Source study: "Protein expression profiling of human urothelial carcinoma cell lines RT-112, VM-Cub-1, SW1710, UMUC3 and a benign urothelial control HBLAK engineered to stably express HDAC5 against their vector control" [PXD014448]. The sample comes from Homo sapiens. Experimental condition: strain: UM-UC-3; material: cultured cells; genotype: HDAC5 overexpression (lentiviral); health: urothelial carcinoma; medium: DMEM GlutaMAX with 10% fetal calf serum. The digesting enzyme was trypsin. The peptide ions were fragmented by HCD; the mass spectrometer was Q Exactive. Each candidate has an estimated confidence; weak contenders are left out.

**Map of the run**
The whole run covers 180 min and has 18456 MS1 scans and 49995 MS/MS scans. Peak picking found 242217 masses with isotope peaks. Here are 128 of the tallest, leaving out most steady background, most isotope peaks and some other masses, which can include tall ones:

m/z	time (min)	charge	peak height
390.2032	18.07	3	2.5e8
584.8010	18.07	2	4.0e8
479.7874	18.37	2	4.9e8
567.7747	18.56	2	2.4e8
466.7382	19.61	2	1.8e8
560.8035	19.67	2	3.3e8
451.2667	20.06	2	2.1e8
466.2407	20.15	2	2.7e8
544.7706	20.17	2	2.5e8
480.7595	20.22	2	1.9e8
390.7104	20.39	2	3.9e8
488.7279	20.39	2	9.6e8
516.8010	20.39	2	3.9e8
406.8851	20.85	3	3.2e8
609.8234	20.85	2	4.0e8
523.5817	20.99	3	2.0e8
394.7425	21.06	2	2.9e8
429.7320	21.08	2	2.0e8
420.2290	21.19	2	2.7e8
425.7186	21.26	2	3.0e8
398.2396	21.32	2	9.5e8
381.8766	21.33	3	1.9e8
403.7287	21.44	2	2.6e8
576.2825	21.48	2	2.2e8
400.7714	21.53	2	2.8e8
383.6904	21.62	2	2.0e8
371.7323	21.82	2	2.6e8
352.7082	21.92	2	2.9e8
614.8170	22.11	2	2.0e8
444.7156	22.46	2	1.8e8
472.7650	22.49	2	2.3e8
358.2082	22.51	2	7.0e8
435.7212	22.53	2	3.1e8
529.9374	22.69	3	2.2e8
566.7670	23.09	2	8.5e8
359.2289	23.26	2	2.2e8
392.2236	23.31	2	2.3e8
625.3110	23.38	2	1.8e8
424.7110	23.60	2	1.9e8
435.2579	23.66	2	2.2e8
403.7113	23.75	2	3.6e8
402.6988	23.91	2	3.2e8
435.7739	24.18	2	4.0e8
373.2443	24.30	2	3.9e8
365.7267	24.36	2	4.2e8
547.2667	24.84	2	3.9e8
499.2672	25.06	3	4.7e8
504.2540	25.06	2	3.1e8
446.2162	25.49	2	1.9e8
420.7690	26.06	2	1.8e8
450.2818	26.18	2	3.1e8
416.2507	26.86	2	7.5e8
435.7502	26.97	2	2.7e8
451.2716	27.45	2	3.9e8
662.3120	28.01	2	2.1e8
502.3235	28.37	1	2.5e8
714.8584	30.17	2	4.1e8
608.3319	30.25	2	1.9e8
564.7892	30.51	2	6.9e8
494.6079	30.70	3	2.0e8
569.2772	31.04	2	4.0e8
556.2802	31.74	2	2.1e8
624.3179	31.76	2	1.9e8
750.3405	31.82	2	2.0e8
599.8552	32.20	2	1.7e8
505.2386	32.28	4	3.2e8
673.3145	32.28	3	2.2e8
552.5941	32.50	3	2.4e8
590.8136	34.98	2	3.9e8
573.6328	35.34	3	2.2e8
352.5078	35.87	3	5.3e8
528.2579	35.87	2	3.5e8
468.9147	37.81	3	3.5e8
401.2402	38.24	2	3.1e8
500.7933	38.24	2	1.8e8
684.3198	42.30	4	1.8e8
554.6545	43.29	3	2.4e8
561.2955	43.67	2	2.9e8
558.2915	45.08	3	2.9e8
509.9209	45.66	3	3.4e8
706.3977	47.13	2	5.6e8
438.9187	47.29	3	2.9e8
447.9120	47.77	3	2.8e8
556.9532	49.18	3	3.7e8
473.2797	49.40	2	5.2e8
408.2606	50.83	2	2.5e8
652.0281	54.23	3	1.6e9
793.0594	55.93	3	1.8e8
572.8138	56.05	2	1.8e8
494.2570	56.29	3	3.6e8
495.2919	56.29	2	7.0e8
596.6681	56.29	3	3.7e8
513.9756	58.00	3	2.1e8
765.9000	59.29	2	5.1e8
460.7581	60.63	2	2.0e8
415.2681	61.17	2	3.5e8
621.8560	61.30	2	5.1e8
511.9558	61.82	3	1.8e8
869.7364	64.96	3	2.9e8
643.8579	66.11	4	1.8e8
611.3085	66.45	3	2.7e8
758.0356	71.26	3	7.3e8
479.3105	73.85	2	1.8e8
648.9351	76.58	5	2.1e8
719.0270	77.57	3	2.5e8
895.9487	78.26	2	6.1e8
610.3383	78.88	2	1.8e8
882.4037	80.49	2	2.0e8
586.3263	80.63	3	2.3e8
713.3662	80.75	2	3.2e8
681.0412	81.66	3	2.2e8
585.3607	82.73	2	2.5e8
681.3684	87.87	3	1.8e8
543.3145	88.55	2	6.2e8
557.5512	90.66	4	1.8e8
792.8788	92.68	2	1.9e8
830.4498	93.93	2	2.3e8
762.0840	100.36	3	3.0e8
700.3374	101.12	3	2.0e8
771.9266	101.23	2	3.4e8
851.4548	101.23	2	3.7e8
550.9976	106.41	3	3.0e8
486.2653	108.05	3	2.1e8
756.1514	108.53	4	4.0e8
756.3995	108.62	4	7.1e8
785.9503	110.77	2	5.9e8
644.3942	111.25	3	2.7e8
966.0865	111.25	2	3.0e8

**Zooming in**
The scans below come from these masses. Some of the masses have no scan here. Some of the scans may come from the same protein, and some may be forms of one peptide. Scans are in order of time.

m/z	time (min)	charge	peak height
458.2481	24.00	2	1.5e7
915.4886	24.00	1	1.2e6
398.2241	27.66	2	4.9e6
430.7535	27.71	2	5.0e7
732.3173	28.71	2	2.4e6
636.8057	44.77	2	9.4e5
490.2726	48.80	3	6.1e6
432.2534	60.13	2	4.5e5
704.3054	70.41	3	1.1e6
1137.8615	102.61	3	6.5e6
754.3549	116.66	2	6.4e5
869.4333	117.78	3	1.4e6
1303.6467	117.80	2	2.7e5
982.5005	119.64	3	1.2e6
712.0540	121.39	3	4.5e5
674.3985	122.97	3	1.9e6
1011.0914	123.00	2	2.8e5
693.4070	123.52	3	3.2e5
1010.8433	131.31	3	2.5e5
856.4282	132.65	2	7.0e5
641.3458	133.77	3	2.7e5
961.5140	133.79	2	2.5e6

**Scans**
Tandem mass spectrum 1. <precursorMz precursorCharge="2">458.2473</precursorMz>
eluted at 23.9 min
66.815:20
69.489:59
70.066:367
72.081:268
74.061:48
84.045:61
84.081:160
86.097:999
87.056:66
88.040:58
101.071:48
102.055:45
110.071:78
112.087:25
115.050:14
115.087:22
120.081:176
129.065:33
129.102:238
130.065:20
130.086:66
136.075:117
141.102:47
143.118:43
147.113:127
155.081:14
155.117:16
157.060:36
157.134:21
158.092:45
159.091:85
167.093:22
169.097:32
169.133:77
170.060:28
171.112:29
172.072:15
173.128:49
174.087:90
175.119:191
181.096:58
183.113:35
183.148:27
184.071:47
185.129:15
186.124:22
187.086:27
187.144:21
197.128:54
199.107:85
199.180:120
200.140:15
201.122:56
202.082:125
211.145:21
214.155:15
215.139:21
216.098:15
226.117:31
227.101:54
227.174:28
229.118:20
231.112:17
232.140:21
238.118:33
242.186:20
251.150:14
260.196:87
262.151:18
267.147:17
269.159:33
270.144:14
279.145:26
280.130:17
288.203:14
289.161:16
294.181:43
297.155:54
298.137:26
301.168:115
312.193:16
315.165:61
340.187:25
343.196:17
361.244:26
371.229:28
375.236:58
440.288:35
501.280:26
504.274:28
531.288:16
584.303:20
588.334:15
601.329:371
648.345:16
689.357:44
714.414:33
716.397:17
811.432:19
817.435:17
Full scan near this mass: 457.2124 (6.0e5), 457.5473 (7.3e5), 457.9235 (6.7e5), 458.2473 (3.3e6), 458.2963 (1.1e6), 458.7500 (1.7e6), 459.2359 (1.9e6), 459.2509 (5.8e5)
Hits:
  NSLPELSR | 99%
Protein: Cysteine and histidine-rich domain-containing protein 1 (CHORDC1, Q9UHD1)
Peak identities: 70.066 [Imm-P], 84.045 [Imm-E-H2O], 86.097 [Imm-L/I], 87.056 [a1], 102.055 [Imm-E], 112.087 [Imm-R-NH3], 158.092 [y1-NH3], 173.128 [int SL-CO], 174.087 [a2], 175.119 [y1], 183.113 [int SL-H2O], 183.148 [int LP-CO], 184.071 [b2-H2O], 199.107 [int PE-CO], 201.122 [int SL], 202.082 [b2], 211.145 [int LP], 227.101 [int PE], 262.151 [y2], 297.155 [b3-H2O], 298.137 [b3-NH3], 301.168 [y5 2+], 315.165 [b3], 340.187 [int LPE], 375.236 [y3], 504.274 [y4], 584.303 [y5-NH3], 601.329 [y5], 714.414 [y6]

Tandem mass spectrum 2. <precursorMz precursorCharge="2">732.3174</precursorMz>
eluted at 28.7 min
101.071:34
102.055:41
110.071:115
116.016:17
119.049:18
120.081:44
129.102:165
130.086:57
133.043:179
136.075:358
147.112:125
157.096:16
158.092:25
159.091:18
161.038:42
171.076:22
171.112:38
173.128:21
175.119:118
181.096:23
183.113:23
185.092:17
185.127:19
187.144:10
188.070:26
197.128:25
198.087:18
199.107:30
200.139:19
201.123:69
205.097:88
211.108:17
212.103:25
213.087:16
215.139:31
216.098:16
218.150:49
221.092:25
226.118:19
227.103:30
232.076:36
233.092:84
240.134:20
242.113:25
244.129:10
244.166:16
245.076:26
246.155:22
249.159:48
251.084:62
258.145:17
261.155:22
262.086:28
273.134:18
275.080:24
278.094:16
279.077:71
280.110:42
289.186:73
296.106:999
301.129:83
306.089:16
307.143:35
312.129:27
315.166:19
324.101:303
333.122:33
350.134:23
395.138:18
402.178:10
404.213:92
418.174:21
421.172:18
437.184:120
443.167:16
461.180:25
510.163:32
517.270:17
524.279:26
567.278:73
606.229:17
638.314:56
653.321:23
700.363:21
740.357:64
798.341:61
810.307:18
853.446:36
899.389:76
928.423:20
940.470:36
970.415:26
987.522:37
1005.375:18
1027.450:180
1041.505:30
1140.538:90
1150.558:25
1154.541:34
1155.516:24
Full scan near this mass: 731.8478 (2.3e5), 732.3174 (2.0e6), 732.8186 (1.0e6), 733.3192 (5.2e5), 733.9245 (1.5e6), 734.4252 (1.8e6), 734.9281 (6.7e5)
Hits:
  C[Carbamidomethyl]YLGATC[Carbamidomethyl]AYDAAK | 99%
Protein: Gem-associated protein 5 (GEMIN5, Q8TEQ6)
Peak identities: 129.102 [y1-H2O], 130.086 [y1-NH3], 133.043 [a1], 136.075 [Imm-Y], 147.112 [y1], 171.112 [int LG], 200.139 [y2-H2O], 201.123 [y2-NH3], 218.150 [y2], 232.076 [int C[Carbamidomethyl]A], 262.086 [int TC[Carbamidomethyl]], 289.186 [y3], 296.106 [a2], 306.089 [b2-H2O], 324.101 [b2], 333.122 [int ATC[Carbamidomethyl]], 350.134 [int AYD], 395.138 [int C[Carbamidomethyl]AY], 404.213 [y4], 421.172 [int AYDA], 437.184 [b3], 510.163 [int C[Carbamidomethyl]AYD], 567.278 [y5], 638.314 [y6], 798.341 [y7], 899.389 [y8], 1027.450 [y10], 1140.538 [y11]

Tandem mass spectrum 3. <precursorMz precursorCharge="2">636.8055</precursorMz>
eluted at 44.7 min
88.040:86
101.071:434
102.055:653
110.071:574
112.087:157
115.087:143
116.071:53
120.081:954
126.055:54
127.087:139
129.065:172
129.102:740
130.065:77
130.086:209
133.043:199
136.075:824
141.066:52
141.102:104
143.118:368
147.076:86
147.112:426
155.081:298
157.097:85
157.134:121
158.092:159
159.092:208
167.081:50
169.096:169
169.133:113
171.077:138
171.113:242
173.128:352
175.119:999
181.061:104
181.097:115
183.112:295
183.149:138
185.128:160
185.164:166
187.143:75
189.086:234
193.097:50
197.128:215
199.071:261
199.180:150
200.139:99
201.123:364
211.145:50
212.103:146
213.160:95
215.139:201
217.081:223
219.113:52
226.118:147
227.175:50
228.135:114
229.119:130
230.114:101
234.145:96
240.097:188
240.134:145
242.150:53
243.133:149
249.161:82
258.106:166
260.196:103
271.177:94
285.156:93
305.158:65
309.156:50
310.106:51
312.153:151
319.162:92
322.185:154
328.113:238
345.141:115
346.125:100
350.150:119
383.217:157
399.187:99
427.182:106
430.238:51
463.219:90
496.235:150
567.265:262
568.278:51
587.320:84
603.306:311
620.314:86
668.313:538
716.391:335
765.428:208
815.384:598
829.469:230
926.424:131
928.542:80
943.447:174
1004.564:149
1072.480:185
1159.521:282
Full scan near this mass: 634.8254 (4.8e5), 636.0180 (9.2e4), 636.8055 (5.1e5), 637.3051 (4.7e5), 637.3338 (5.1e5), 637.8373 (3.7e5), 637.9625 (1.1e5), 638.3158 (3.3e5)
Hits:
  ISEQFSAM[Carbamidomethyl]FR | 70%
Protein: Tubulin beta-6 chain (TUBB6, Q9BUF5), if the peptide is right
Peak identities: 101.071 [Imm-Q], 102.055 [Imm-E], 112.087 [Imm-R-NH3], 120.081 [Imm-F], 158.092 [y1-NH3], 173.128 [a2], 175.119 [y1], 183.112 [b2-H2O], 201.123 [b2], 305.158 [y2-NH3], 312.153 [b3-H2O], 322.185 [y2], 345.141 [int SEQ], 399.187 [y6-H2O 2+], 463.219 [y7-H2O 2+], 668.313 [y5], 815.384 [y6], 926.424 [y7-NH3], 943.447 [y7], 1072.480 [y8], 1159.521 [y9]

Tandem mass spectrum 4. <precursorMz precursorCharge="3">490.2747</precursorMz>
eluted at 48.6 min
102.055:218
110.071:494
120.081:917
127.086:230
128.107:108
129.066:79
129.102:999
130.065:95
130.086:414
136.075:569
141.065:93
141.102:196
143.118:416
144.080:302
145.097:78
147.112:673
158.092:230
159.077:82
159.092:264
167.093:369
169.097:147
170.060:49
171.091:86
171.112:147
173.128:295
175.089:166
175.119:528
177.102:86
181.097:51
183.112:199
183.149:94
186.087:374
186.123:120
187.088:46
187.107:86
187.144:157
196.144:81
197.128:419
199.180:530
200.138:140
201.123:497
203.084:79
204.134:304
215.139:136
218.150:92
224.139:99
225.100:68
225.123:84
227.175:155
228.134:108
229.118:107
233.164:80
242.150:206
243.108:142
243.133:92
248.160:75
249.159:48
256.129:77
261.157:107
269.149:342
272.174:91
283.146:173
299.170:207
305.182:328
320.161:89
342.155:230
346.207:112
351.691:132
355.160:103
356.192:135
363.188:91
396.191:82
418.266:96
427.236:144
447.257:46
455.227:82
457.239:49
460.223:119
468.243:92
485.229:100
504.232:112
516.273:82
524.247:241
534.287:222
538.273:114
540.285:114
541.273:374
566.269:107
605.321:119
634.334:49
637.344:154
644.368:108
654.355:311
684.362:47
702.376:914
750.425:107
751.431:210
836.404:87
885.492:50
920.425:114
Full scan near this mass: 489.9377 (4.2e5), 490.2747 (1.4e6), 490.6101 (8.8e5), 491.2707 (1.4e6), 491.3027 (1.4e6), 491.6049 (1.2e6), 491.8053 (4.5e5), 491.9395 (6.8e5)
Hits:
  [Carbamidomethyl]-GALQNIIPASTGAAK | 70%
Protein: Glyceraldehyde-3-phosphate dehydrogenase (GAPDH, P04406), if the peptide is right
Peak identities: 129.102 [y1-H2O], 130.086 [y1-NH3], 145.097 [y3 2+], 147.112 [y1], 158.092 [a2], 186.087 [b2], 187.088 [b2 isotope], 200.138 [y2-H2O], 201.123 [y2-NH3], 218.150 [y2], 256.129 [int PAS], 299.170 [b3], 346.207 [y4], 351.691 [y8 2+], 356.192 [int LQN], 447.257 [y5], 516.273 [y6-H2O], 524.247 [b5-NH3], 534.287 [y6], 541.273 [b5], 605.321 [y7], 654.355 [b6], 684.362 [y8-H2O], 702.376 [y8]

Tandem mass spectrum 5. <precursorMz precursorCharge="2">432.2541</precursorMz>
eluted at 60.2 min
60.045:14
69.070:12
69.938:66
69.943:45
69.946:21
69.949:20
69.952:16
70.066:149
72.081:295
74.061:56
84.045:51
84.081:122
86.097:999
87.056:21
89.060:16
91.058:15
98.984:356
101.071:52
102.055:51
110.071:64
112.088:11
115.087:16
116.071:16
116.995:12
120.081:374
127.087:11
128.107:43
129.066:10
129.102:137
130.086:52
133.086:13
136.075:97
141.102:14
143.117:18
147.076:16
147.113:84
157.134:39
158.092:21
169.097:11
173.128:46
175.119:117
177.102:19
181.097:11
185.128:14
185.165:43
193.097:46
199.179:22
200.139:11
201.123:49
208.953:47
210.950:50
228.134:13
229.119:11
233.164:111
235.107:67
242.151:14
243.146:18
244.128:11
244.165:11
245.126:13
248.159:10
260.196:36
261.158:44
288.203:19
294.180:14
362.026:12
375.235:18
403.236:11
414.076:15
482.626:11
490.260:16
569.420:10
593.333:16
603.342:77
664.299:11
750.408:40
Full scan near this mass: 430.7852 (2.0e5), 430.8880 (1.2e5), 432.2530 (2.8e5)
Hits:
  LFLDSLR | 95%
Protein: Neurofibromin (NF1, P21359) (or a close relative)
Peak identities: 60.045 [Imm-S], 86.097 [Imm-L/I], 112.088 [Imm-R-NH3], 120.081 [Imm-F], 158.092 [y1-NH3], 173.128 [int SL-CO], 175.119 [y1], 201.123 [int SL], 229.119 [int LD], 233.164 [a2], 243.146 [b2-H2O], 261.158 [b2], 288.203 [y2], 375.235 [y3], 490.260 [y4], 603.342 [y5], 750.408 [y6]

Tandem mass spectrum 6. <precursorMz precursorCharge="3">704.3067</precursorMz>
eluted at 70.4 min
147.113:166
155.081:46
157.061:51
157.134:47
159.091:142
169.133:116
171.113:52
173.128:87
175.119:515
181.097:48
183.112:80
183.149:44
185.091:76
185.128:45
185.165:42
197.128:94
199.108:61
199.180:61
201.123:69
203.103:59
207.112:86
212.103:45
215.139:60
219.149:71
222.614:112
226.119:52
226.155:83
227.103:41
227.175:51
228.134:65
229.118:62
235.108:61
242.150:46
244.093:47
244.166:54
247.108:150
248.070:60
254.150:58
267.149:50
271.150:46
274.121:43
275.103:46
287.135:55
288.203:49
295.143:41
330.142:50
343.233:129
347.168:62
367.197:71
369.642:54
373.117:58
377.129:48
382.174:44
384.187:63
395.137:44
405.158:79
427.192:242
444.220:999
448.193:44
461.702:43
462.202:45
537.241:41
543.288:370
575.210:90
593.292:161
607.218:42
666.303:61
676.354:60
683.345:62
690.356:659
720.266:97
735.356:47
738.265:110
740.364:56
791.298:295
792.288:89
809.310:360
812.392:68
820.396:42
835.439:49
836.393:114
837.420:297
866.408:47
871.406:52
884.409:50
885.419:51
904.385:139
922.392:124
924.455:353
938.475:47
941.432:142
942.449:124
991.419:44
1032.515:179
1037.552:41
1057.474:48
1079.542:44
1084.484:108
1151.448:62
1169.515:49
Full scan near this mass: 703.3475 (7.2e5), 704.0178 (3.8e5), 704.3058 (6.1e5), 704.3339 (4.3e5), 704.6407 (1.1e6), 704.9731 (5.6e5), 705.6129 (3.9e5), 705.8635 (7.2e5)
Hits: no confident match

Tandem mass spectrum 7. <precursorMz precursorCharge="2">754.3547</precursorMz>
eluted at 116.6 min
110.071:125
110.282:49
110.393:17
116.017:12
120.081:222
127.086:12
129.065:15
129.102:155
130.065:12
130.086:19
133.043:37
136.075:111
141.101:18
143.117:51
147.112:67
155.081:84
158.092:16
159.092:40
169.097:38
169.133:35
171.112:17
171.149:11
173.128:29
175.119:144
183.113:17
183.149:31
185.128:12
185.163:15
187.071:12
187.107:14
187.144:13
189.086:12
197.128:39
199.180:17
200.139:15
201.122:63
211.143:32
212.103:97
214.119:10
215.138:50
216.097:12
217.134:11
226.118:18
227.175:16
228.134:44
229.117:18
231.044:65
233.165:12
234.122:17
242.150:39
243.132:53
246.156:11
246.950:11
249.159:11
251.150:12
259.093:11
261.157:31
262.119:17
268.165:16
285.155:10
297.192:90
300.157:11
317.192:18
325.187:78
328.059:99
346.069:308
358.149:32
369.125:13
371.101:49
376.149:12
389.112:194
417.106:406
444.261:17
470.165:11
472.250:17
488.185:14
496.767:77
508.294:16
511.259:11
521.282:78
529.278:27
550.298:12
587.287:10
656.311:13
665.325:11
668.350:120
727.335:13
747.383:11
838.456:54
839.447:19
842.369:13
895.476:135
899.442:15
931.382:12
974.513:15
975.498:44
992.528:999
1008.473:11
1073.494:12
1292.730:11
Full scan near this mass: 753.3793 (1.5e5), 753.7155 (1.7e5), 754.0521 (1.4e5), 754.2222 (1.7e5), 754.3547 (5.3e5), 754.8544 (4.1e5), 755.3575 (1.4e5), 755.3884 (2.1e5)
Hits:
  C[Pyro-carbamidomethyl]SDAVPGGLFGFAAR | 75%
Protein: Gem-associated protein 5 (GEMIN5, Q8TEQ6), if the peptide is right
Peak identities: 116.017 [a1], 120.081 [Imm-F], 127.086 [int PG-CO], 143.117 [int AV-CO], 155.081 [int PG], 158.092 [y1-NH3], 169.133 [int VP-CO], 171.112 [int AV], 175.119 [y1], 187.071 [int DA], 197.128 [int VP], 212.103 [int PGG], 228.134 [int GGL], 231.044 [b2], 233.165 [int LF-CO], 246.156 [y2], 261.157 [int LF], 268.165 [int AVP], 317.192 [y3], 325.187 [int AVPG], 328.059 [b3-H2O], 346.069 [b3], 389.112 [a4], 417.106 [b4], 496.767 [y10 2+], 521.282 [y5], 529.278 [int PGGLFG], 668.350 [y6], 838.456 [y8], 895.476 [y9], 975.498 [y10-NH3], 992.528 [y10]

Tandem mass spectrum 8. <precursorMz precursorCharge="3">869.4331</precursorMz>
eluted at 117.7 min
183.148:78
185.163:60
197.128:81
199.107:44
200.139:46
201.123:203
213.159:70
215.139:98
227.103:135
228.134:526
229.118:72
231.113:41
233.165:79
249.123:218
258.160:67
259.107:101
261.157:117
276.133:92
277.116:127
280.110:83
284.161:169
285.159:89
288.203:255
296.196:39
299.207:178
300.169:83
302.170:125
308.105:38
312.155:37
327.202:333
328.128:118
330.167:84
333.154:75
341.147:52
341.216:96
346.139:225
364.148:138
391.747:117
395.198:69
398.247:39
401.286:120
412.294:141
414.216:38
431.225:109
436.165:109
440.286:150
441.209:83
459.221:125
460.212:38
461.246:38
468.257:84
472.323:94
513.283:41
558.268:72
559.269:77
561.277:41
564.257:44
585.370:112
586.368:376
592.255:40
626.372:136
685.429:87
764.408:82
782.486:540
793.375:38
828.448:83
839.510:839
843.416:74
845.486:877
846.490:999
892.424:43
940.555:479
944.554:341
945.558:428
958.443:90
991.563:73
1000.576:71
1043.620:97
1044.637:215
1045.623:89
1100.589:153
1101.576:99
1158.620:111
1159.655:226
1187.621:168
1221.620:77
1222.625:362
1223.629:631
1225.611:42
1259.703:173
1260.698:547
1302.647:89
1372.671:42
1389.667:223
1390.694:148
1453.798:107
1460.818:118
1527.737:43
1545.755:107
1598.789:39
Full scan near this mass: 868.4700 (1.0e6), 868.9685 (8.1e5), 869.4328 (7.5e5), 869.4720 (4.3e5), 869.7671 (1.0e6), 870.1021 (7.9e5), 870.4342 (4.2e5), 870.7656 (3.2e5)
Hits:
  GGLVLWC[Carbamidomethyl]FQGVSDSC[Carbamidomethyl]TGPVNALIR | 99%
Protein: Signal recognition particle receptor subunit alpha (SRPRA, P08240)
Peak identities: 200.139 [a3], 228.134 [b3], 288.203 [y2], 299.207 [a4], 327.202 [b4], 333.154 [int FQG], 391.747 [y7 2+], 401.286 [y3], 412.294 [a5], 436.165 [int C[Carbamidomethyl]FQ], 440.286 [b5], 472.323 [y4], 559.269 [int VLWC[Carbamidomethyl]], 586.368 [y5], 685.429 [y6], 782.486 [y7], 839.510 [y8], 940.555 [y9], 1100.589 [y10], 1187.621 [y11], 1302.647 [y12], 1389.667 [y13], 1545.755 [y15]

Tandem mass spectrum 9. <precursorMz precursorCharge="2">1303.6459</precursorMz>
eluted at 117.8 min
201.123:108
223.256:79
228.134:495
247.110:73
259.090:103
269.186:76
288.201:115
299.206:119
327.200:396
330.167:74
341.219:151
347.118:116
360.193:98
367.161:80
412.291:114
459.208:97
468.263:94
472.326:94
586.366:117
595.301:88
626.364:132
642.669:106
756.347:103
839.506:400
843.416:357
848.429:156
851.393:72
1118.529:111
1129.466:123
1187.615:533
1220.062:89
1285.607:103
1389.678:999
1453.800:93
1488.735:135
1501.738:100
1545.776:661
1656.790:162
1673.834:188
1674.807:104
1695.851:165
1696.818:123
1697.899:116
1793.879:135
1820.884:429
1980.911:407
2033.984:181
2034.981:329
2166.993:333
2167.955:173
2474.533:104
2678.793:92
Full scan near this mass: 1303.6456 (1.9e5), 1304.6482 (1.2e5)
The same neutral mass as scan 8, at another charge and at about the same time. Recurring here: scan 8's b4, y2, y4, y5, y8, y11, y13 and y15.
Hits:
  GGLVLWC[Carbamidomethyl]FQGVSDSC[Carbamidomethyl]TGPVNALIR | 99%
Protein: Signal recognition particle receptor subunit alpha (SRPRA, P08240)
Peak identities: 228.134 [b3], 288.201 [y2], 299.206 [a4], 327.200 [b4], 347.118 [int WC[Carbamidomethyl]], 472.326 [y4], 586.366 [y5], 626.364 [b6], 839.506 [y8], 1118.529 [b10], 1187.615 [y11], 1285.607 [y12-NH3], 1389.678 [y13], 1488.735 [y14], 1545.776 [y15], 1656.790 [y16-NH3], 1673.834 [y16], 1820.884 [y17], 1980.911 [y18], 2166.993 [y19]

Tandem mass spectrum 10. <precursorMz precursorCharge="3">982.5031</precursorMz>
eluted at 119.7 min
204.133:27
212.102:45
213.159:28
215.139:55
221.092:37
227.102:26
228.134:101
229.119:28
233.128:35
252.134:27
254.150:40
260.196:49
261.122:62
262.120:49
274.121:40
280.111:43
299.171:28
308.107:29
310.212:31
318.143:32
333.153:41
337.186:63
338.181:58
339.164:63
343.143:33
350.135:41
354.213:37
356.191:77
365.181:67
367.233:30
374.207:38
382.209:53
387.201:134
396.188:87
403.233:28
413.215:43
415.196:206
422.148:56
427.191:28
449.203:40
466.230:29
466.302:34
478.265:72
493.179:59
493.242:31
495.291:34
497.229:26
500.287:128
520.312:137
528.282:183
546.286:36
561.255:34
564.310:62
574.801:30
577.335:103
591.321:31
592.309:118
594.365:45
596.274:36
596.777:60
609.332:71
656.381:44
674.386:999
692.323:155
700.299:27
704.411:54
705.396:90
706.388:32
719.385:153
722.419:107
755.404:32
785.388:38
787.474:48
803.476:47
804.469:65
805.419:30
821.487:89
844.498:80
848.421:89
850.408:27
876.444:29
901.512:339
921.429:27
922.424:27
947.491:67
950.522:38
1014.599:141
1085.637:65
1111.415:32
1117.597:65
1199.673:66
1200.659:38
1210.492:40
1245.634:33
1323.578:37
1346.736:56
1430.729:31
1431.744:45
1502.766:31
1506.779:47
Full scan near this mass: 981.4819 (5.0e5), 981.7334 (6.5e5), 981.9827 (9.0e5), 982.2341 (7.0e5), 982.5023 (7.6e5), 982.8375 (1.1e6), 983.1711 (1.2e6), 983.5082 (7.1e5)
Hits:
  QVQGPVLVEDTC[Carbamidomethyl]LC[Carbamidomethyl]FNALGGLPGPYIK | 99%
Protein: Inosine triphosphate pyrophosphatase (ITPA, Q9BY32)
Peak identities: 213.159 [int VL], 228.134 [b2], 229.119 [int VE], 233.128 [int PY-CO], 252.134 [int PGP], 254.150 [int GPV], 260.196 [y2], 261.122 [int PY], 262.120 [int FN], 274.121 [int C[Carbamidomethyl]L], 280.111 [int C[Carbamidomethyl]F-CO], 299.171 [int NAL], 308.107 [int C[Carbamidomethyl]F], 310.212 [int PVL], 318.143 [int GPY], 333.153 [int FNA], 338.181 [b3-H2O], 339.164 [b3-NH3], 356.191 [b3], 367.233 [int GPVL], 374.207 [int PYI], 382.209 [int VQGP], 396.188 [b4-NH3], 413.215 [b4], 415.196 [int PGPY], 422.148 [int C[Carbamidomethyl]FN], 493.242 [b5-NH3], 520.312 [y4], 528.282 [int PGPYI], 577.335 [y5], 591.321 [b6-H2O], 592.309 [b6-NH3], 609.332 [b6], 674.386 [y6], 704.411 [b7-H2O], 705.396 [b7-NH3], 722.419 [b7], 787.474 [y7], 803.476 [b8-H2O], 804.469 [b8-NH3], 821.487 [b8], 844.498 [y8], 901.512 [y9], 950.522 [b9], 1014.599 [y10], 1085.637 [y11], 1199.673 [y12], 1346.736 [y13], 1506.779 [y14]

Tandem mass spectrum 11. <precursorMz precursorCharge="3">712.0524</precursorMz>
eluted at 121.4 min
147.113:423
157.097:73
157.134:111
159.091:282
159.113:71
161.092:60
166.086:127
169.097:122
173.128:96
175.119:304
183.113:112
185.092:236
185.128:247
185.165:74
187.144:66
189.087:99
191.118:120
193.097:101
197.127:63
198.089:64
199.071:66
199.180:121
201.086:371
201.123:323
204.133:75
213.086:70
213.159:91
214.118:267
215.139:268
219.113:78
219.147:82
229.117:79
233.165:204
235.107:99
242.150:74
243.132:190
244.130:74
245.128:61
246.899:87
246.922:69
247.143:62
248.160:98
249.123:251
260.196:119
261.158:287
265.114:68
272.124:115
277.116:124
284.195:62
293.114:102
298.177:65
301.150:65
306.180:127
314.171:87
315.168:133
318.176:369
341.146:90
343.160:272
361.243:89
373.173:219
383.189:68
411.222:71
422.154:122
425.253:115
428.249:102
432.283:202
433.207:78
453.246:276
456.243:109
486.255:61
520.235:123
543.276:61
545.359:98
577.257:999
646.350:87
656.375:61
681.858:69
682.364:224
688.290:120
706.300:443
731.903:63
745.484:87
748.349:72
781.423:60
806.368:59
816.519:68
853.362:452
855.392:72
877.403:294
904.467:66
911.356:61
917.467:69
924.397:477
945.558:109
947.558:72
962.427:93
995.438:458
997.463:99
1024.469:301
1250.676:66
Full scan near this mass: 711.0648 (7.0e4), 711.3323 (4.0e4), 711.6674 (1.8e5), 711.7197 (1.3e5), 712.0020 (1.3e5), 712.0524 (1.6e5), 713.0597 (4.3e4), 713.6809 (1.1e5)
Hits:
  GPDTYNSQVLIEATVIALTK as its M+1 isotope | 80%
Protein: Neurofibromin (NF1, P21359), if the peptide is right
Peak identities: 147.113 [y1], 248.160 [y2], 361.243 [y3], 432.283 [y4], 545.359 [y5], 745.484 [y7], 816.519 [y8], 945.558 [y9], 962.427 [b9]

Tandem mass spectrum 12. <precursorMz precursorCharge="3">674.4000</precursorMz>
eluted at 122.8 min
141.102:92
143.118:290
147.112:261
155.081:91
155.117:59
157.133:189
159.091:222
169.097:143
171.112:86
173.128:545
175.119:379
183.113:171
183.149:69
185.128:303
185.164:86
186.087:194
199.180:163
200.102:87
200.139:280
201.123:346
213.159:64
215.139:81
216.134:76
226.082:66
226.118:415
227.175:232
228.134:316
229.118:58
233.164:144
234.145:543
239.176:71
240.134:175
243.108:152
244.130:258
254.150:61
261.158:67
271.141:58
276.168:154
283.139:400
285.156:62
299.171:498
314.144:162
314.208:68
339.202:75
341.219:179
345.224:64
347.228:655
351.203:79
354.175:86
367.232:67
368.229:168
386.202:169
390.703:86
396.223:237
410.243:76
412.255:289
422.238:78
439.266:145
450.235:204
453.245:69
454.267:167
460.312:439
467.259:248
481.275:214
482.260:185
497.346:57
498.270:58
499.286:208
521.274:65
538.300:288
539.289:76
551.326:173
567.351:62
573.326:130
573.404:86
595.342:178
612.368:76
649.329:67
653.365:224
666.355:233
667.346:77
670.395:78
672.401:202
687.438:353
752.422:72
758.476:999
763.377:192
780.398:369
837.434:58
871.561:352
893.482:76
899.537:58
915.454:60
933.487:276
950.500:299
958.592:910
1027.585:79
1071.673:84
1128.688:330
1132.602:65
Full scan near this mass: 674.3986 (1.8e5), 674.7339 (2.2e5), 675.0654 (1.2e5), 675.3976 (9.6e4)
Hits:
  GPQLAAQNLGISLANLLLSK | 99%
Protein: Porphobilinogen deaminase (HMBS, P08397)
Peak identities: 143.118 [int LG-CO], 147.112 [y1], 155.081 [b2], 157.133 [int LA-CO], 171.112 [int LG], 173.128 [int IS-CO], 183.113 [int IS-H2O], 185.128 [int LA], 186.087 [int AN], 199.180 [int LL-CO], 200.102 [int AQ], 200.139 [int NL-CO], 201.123 [int IS], 216.134 [y2-H2O], 226.118 [int PQ], 227.175 [int LL], 228.134 [int NL], 234.145 [y2], 243.108 [int QN], 271.141 [int AAQ], 283.139 [b3], 285.156 [int NLG], 299.171 [int LAN], 314.144 [int AQN], 314.208 [int ISL], 339.202 [int PQL], 341.219 [int NLL], 347.228 [y3], 368.229 [a4], 386.202 [int SLAN], 396.223 [b4], 412.255 [int LANL], 439.266 [a5], 450.235 [b5-NH3], 460.312 [y4], 467.259 [b5], 481.275 [int PQLAA], 521.274 [b6-NH3], 538.300 [b6], 649.329 [b7-NH3], 666.355 [b7], 687.438 [y6], 758.476 [y7], 763.377 [b8-NH3], 780.398 [b8], 871.561 [y8], 893.482 [b9], 950.500 [b10], 958.592 [y9], 1071.673 [y10], 1128.688 [y11], 1132.602 [b12-H2O]

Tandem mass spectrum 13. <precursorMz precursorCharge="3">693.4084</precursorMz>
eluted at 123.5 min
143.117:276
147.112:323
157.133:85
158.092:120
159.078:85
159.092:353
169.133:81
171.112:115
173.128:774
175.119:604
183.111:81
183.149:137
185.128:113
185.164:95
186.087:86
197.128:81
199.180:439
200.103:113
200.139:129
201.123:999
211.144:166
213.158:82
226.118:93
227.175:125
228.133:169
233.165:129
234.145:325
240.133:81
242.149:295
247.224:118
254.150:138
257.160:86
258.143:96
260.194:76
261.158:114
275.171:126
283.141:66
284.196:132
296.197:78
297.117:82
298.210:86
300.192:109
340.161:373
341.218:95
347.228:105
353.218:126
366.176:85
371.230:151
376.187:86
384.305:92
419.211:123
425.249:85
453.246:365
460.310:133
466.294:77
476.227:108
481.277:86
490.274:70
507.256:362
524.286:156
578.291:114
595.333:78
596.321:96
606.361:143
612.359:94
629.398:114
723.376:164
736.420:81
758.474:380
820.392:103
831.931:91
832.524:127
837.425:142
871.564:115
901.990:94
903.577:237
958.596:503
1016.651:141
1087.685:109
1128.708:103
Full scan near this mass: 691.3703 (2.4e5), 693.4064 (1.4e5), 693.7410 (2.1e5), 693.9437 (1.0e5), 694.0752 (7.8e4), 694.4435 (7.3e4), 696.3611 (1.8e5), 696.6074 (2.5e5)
Compared with scan 12, the neutral mass is about 57.03 Da heavier. Recurring here: that scan's y1, y2, y3, y4, y7, y8, y9 and y11. Shifted by that mass: scan 12's b3 to 340.161, b4 to 453.246, b5 to 524.286, b7 to 723.376, b8 to 837.425.
Hits:
  [Carbamidomethyl]-GPQLAAQNLGISLANLLLSK | 75%
Protein: Porphobilinogen deaminase (HMBS, P08397), if the peptide is right
Peak identities: 147.112 [y1], 234.145 [y2], 240.133 [int GIS-H2O], 258.143 [int GIS], 284.196 [int LGI], 340.161 [b3], 341.218 [int NLL], 347.228 [y3], 371.230 [y7-NH3 2+], 425.249 [a4], 453.246 [b4], 460.310 [y4], 481.277 [int PQLAA], 507.256 [b5-NH3], 524.286 [b5], 578.291 [b6-NH3], 723.376 [b7], 758.474 [y7], 820.392 [b8-NH3], 837.425 [b8], 871.564 [y8], 958.596 [y9], 1128.708 [y11]

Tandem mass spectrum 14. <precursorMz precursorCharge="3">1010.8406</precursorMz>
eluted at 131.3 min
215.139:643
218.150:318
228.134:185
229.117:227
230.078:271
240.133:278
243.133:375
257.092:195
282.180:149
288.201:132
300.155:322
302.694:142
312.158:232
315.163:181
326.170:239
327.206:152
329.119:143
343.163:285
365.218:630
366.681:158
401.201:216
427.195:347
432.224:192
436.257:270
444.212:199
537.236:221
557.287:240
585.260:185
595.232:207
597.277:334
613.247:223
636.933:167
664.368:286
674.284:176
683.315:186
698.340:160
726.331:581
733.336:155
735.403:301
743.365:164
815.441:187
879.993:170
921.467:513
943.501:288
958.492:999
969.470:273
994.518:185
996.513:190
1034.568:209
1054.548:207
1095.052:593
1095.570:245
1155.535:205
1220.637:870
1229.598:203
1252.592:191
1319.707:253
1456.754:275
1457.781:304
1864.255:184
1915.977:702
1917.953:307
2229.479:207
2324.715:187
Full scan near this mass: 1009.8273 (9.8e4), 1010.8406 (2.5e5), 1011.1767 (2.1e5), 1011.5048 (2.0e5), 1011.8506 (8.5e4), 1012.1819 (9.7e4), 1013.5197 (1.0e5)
Hits:
  GELTDNLVAMAPAAGYHVWLWAVEAFAK | 99%
Protein: Gem-associated protein 5 (GEMIN5, Q8TEQ6)
Peak identities: 215.139 [int LT], 218.150 [y2], 228.134 [int NL], 229.117 [int VE], 230.078 [int DN], 240.133 [int APA], 243.133 [int EL], 300.155 [b3], 343.163 [int DNL], 365.218 [y3], 401.201 [b4], 436.257 [y4], 557.287 [int WLWA], 597.277 [int PAAGYH], 613.247 [b6-NH3], 664.368 [y6], 726.331 [b7-NH3], 735.403 [y7], 743.365 [b7], 921.467 [y8], 958.492 [y17 2+], 1034.568 [y9], 1095.052 [y20 2+], 1220.637 [y10], 1319.707 [y11], 1456.754 [y12], 1915.977 [y17]

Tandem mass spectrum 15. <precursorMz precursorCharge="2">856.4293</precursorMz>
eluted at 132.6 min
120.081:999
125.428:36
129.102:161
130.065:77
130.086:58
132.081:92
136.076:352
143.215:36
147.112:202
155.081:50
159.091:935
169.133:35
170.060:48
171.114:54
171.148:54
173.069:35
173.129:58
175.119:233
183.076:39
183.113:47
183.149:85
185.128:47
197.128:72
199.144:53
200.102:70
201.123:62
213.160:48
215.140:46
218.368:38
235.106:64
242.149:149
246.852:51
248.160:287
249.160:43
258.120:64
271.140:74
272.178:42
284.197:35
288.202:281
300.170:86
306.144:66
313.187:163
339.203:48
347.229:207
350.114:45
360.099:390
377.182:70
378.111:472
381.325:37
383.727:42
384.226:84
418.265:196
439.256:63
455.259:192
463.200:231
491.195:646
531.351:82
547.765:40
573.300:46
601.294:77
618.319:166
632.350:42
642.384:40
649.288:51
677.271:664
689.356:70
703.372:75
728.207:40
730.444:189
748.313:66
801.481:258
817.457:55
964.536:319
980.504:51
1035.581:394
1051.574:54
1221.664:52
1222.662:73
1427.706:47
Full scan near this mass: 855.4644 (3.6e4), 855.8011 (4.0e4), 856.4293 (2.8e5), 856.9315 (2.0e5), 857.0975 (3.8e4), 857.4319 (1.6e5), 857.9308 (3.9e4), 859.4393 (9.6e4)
Hits:
  C[Pyro-carbamidomethyl]SFLWAYAAQLAVTK | 70%
Protein: Putative E3 ubiquitin-protein ligase UBR7 (UBR7, Q8N806), if the peptide is right
Peak identities: 120.081 [Imm-F], 129.102 [y1-H2O], 130.086 [y1-NH3], 136.076 [Imm-Y], 147.112 [y1], 159.091 [Imm-W], 171.114 [int AV], 173.129 [int VT-CO], 183.113 [int VT-H2O], 185.128 [int LA], 200.102 [int AQ], 201.123 [int VT], 235.106 [int SF], 242.149 [int QL], 248.160 [y2], 271.140 [int AAQ], 284.197 [int LAV], 300.170 [int LW], 306.144 [int AYA], 313.187 [int AQL], 347.229 [y3], 350.114 [a3], 360.099 [b3-H2O], 377.182 [int AYAA], 378.111 [b3], 384.226 [int AAQL], 418.265 [y4], 463.200 [a4], 491.195 [b4], 531.351 [y5], 642.384 [y6-NH3], 677.271 [b5], 730.444 [y7], 748.313 [b6], 801.481 [y8], 964.536 [y9], 1035.581 [y10], 1221.664 [y11], 1222.662 [y11 isotope]

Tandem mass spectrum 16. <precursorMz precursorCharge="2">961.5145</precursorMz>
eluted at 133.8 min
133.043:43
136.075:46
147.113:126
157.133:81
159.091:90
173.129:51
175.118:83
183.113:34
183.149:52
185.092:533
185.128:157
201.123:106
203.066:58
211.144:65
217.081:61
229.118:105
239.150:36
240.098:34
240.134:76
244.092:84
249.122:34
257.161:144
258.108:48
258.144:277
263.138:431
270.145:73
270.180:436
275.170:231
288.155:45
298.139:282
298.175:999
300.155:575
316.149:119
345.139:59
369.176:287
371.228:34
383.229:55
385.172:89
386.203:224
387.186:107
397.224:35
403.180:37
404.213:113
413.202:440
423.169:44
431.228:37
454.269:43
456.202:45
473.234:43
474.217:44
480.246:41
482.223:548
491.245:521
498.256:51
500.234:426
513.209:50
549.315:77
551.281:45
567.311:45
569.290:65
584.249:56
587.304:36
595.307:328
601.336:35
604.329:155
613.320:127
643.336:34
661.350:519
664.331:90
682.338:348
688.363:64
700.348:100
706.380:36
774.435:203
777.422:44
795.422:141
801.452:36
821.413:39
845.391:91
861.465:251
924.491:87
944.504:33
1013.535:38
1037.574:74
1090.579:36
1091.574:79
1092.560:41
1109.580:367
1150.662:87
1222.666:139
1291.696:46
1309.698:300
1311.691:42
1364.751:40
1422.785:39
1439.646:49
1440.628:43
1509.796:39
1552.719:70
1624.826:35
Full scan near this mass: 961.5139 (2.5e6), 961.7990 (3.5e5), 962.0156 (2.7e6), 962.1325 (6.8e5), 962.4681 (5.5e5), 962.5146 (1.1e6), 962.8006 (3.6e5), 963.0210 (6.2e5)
Hits:
  [Acetyl]-AALDSLSLFTSLGLSEQK | 99%
Protein: Glutamine--tRNA ligase (QARS1, P47897)
Peak identities: 147.113 [y1], 157.133 [int AL-CO], 173.129 [int SL-CO], 183.113 [int SL-H2O], 185.092 [b2], 185.128 [int AL], 201.123 [int SL], 203.066 [int DS], 217.081 [int SE], 229.118 [int LD], 240.098 [int EQ-H2O], 249.122 [int FT], 257.161 [y2-H2O], 258.108 [int EQ], 258.144 [y2-NH3], 270.145 [int SLS-H2O], 270.180 [a3], 275.170 [y2], 288.155 [int SLS], 298.139 [int LDS-H2O], 298.175 [b3], 300.155 [int ALD], 316.149 [int LDS], 345.139 [int SEQ], 371.228 [int SLGL], 386.203 [y3-H2O], 387.186 [y3-NH3], 403.180 [int DSLS], 404.213 [y3], 413.202 [b4], 473.234 [y4-H2O], 474.217 [y4-NH3], 482.223 [b5-H2O], 491.245 [y4], 500.234 [b5], 587.304 [y5-NH3], 595.307 [b6-H2O], 604.329 [y5], 613.320 [b6], 643.336 [y6-H2O], 661.350 [y6], 682.338 [b7-H2O], 700.348 [b7], 774.435 [y7], 795.422 [b8-H2O], 861.465 [y8], 944.504 [y9-H2O], 1091.574 [y10-H2O], 1092.560 [y10-NH3], 1109.580 [y10], 1222.666 [y11], 1291.696 [y12-H2O], 1309.698 [y12], 1422.785 [y13], 1624.826 [y15]

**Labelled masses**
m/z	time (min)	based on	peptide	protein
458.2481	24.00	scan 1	NSLPELSR	CHORDC1
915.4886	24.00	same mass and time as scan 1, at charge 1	NSLPELSR	CHORDC1
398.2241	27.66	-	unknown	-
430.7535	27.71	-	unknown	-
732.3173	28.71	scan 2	C[Carbamidomethyl]YLGATC[Carbamidomethyl]AYDAAK	GEMIN5
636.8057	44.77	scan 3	ISEQFSAM[Carbamidomethyl]FR (uncertain)	TUBB6, if the peptide is right
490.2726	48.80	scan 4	[Carbamidomethyl]-GALQNIIPASTGAAK (uncertain)	GAPDH, if the peptide is right
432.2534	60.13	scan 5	LFLDSLR	NF1 (or a close relative)
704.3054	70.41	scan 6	unknown	-
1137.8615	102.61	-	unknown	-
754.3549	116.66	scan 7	C[Pyro-carbamidomethyl]SDAVPGGLFGFAAR (uncertain)	GEMIN5, if the peptide is right
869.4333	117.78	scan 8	GGLVLWC[Carbamidomethyl]FQGVSDSC[Carbamidomethyl]TGPVNALIR	SRPRA
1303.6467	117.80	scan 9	GGLVLWC[Carbamidomethyl]FQGVSDSC[Carbamidomethyl]TGPVNALIR	SRPRA
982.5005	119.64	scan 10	QVQGPVLVEDTC[Carbamidomethyl]LC[Carbamidomethyl]FNALGGLPGPYIK	ITPA
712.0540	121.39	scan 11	GPDTYNSQVLIEATVIALTK as its M+1 isotope (uncertain)	NF1, if the peptide is right
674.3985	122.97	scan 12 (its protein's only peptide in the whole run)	GPQLAAQNLGISLANLLLSK	HMBS (rests on one peptide)
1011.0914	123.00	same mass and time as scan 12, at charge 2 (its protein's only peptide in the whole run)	GPQLAAQNLGISLANLLLSK	HMBS (rests on one peptide)
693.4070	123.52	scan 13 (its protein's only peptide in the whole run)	[Carbamidomethyl]-GPQLAAQNLGISLANLLLSK (uncertain)	HMBS, if the peptide is right (rests on one peptide)
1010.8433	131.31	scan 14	GELTDNLVAMAPAAGYHVWLWAVEAFAK	GEMIN5
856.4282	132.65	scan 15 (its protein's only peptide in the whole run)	C[Pyro-carbamidomethyl]SFLWAYAAQLAVTK (uncertain)	UBR7, if the peptide is right (rests on one peptide)
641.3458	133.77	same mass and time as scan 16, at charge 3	[Acetyl]-AALDSLSLFTSLGLSEQK	QARS1
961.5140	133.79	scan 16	[Acetyl]-AALDSLSLFTSLGLSEQK	QARS1

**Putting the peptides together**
- Scans 2 and 14: 2 peptides of Gem-associated protein 5 (GEMIN5, Q8TEQ6). These scans cover residues 943-970 and 1045-1057 of its 1508 residues. Scan 7 may belong here too.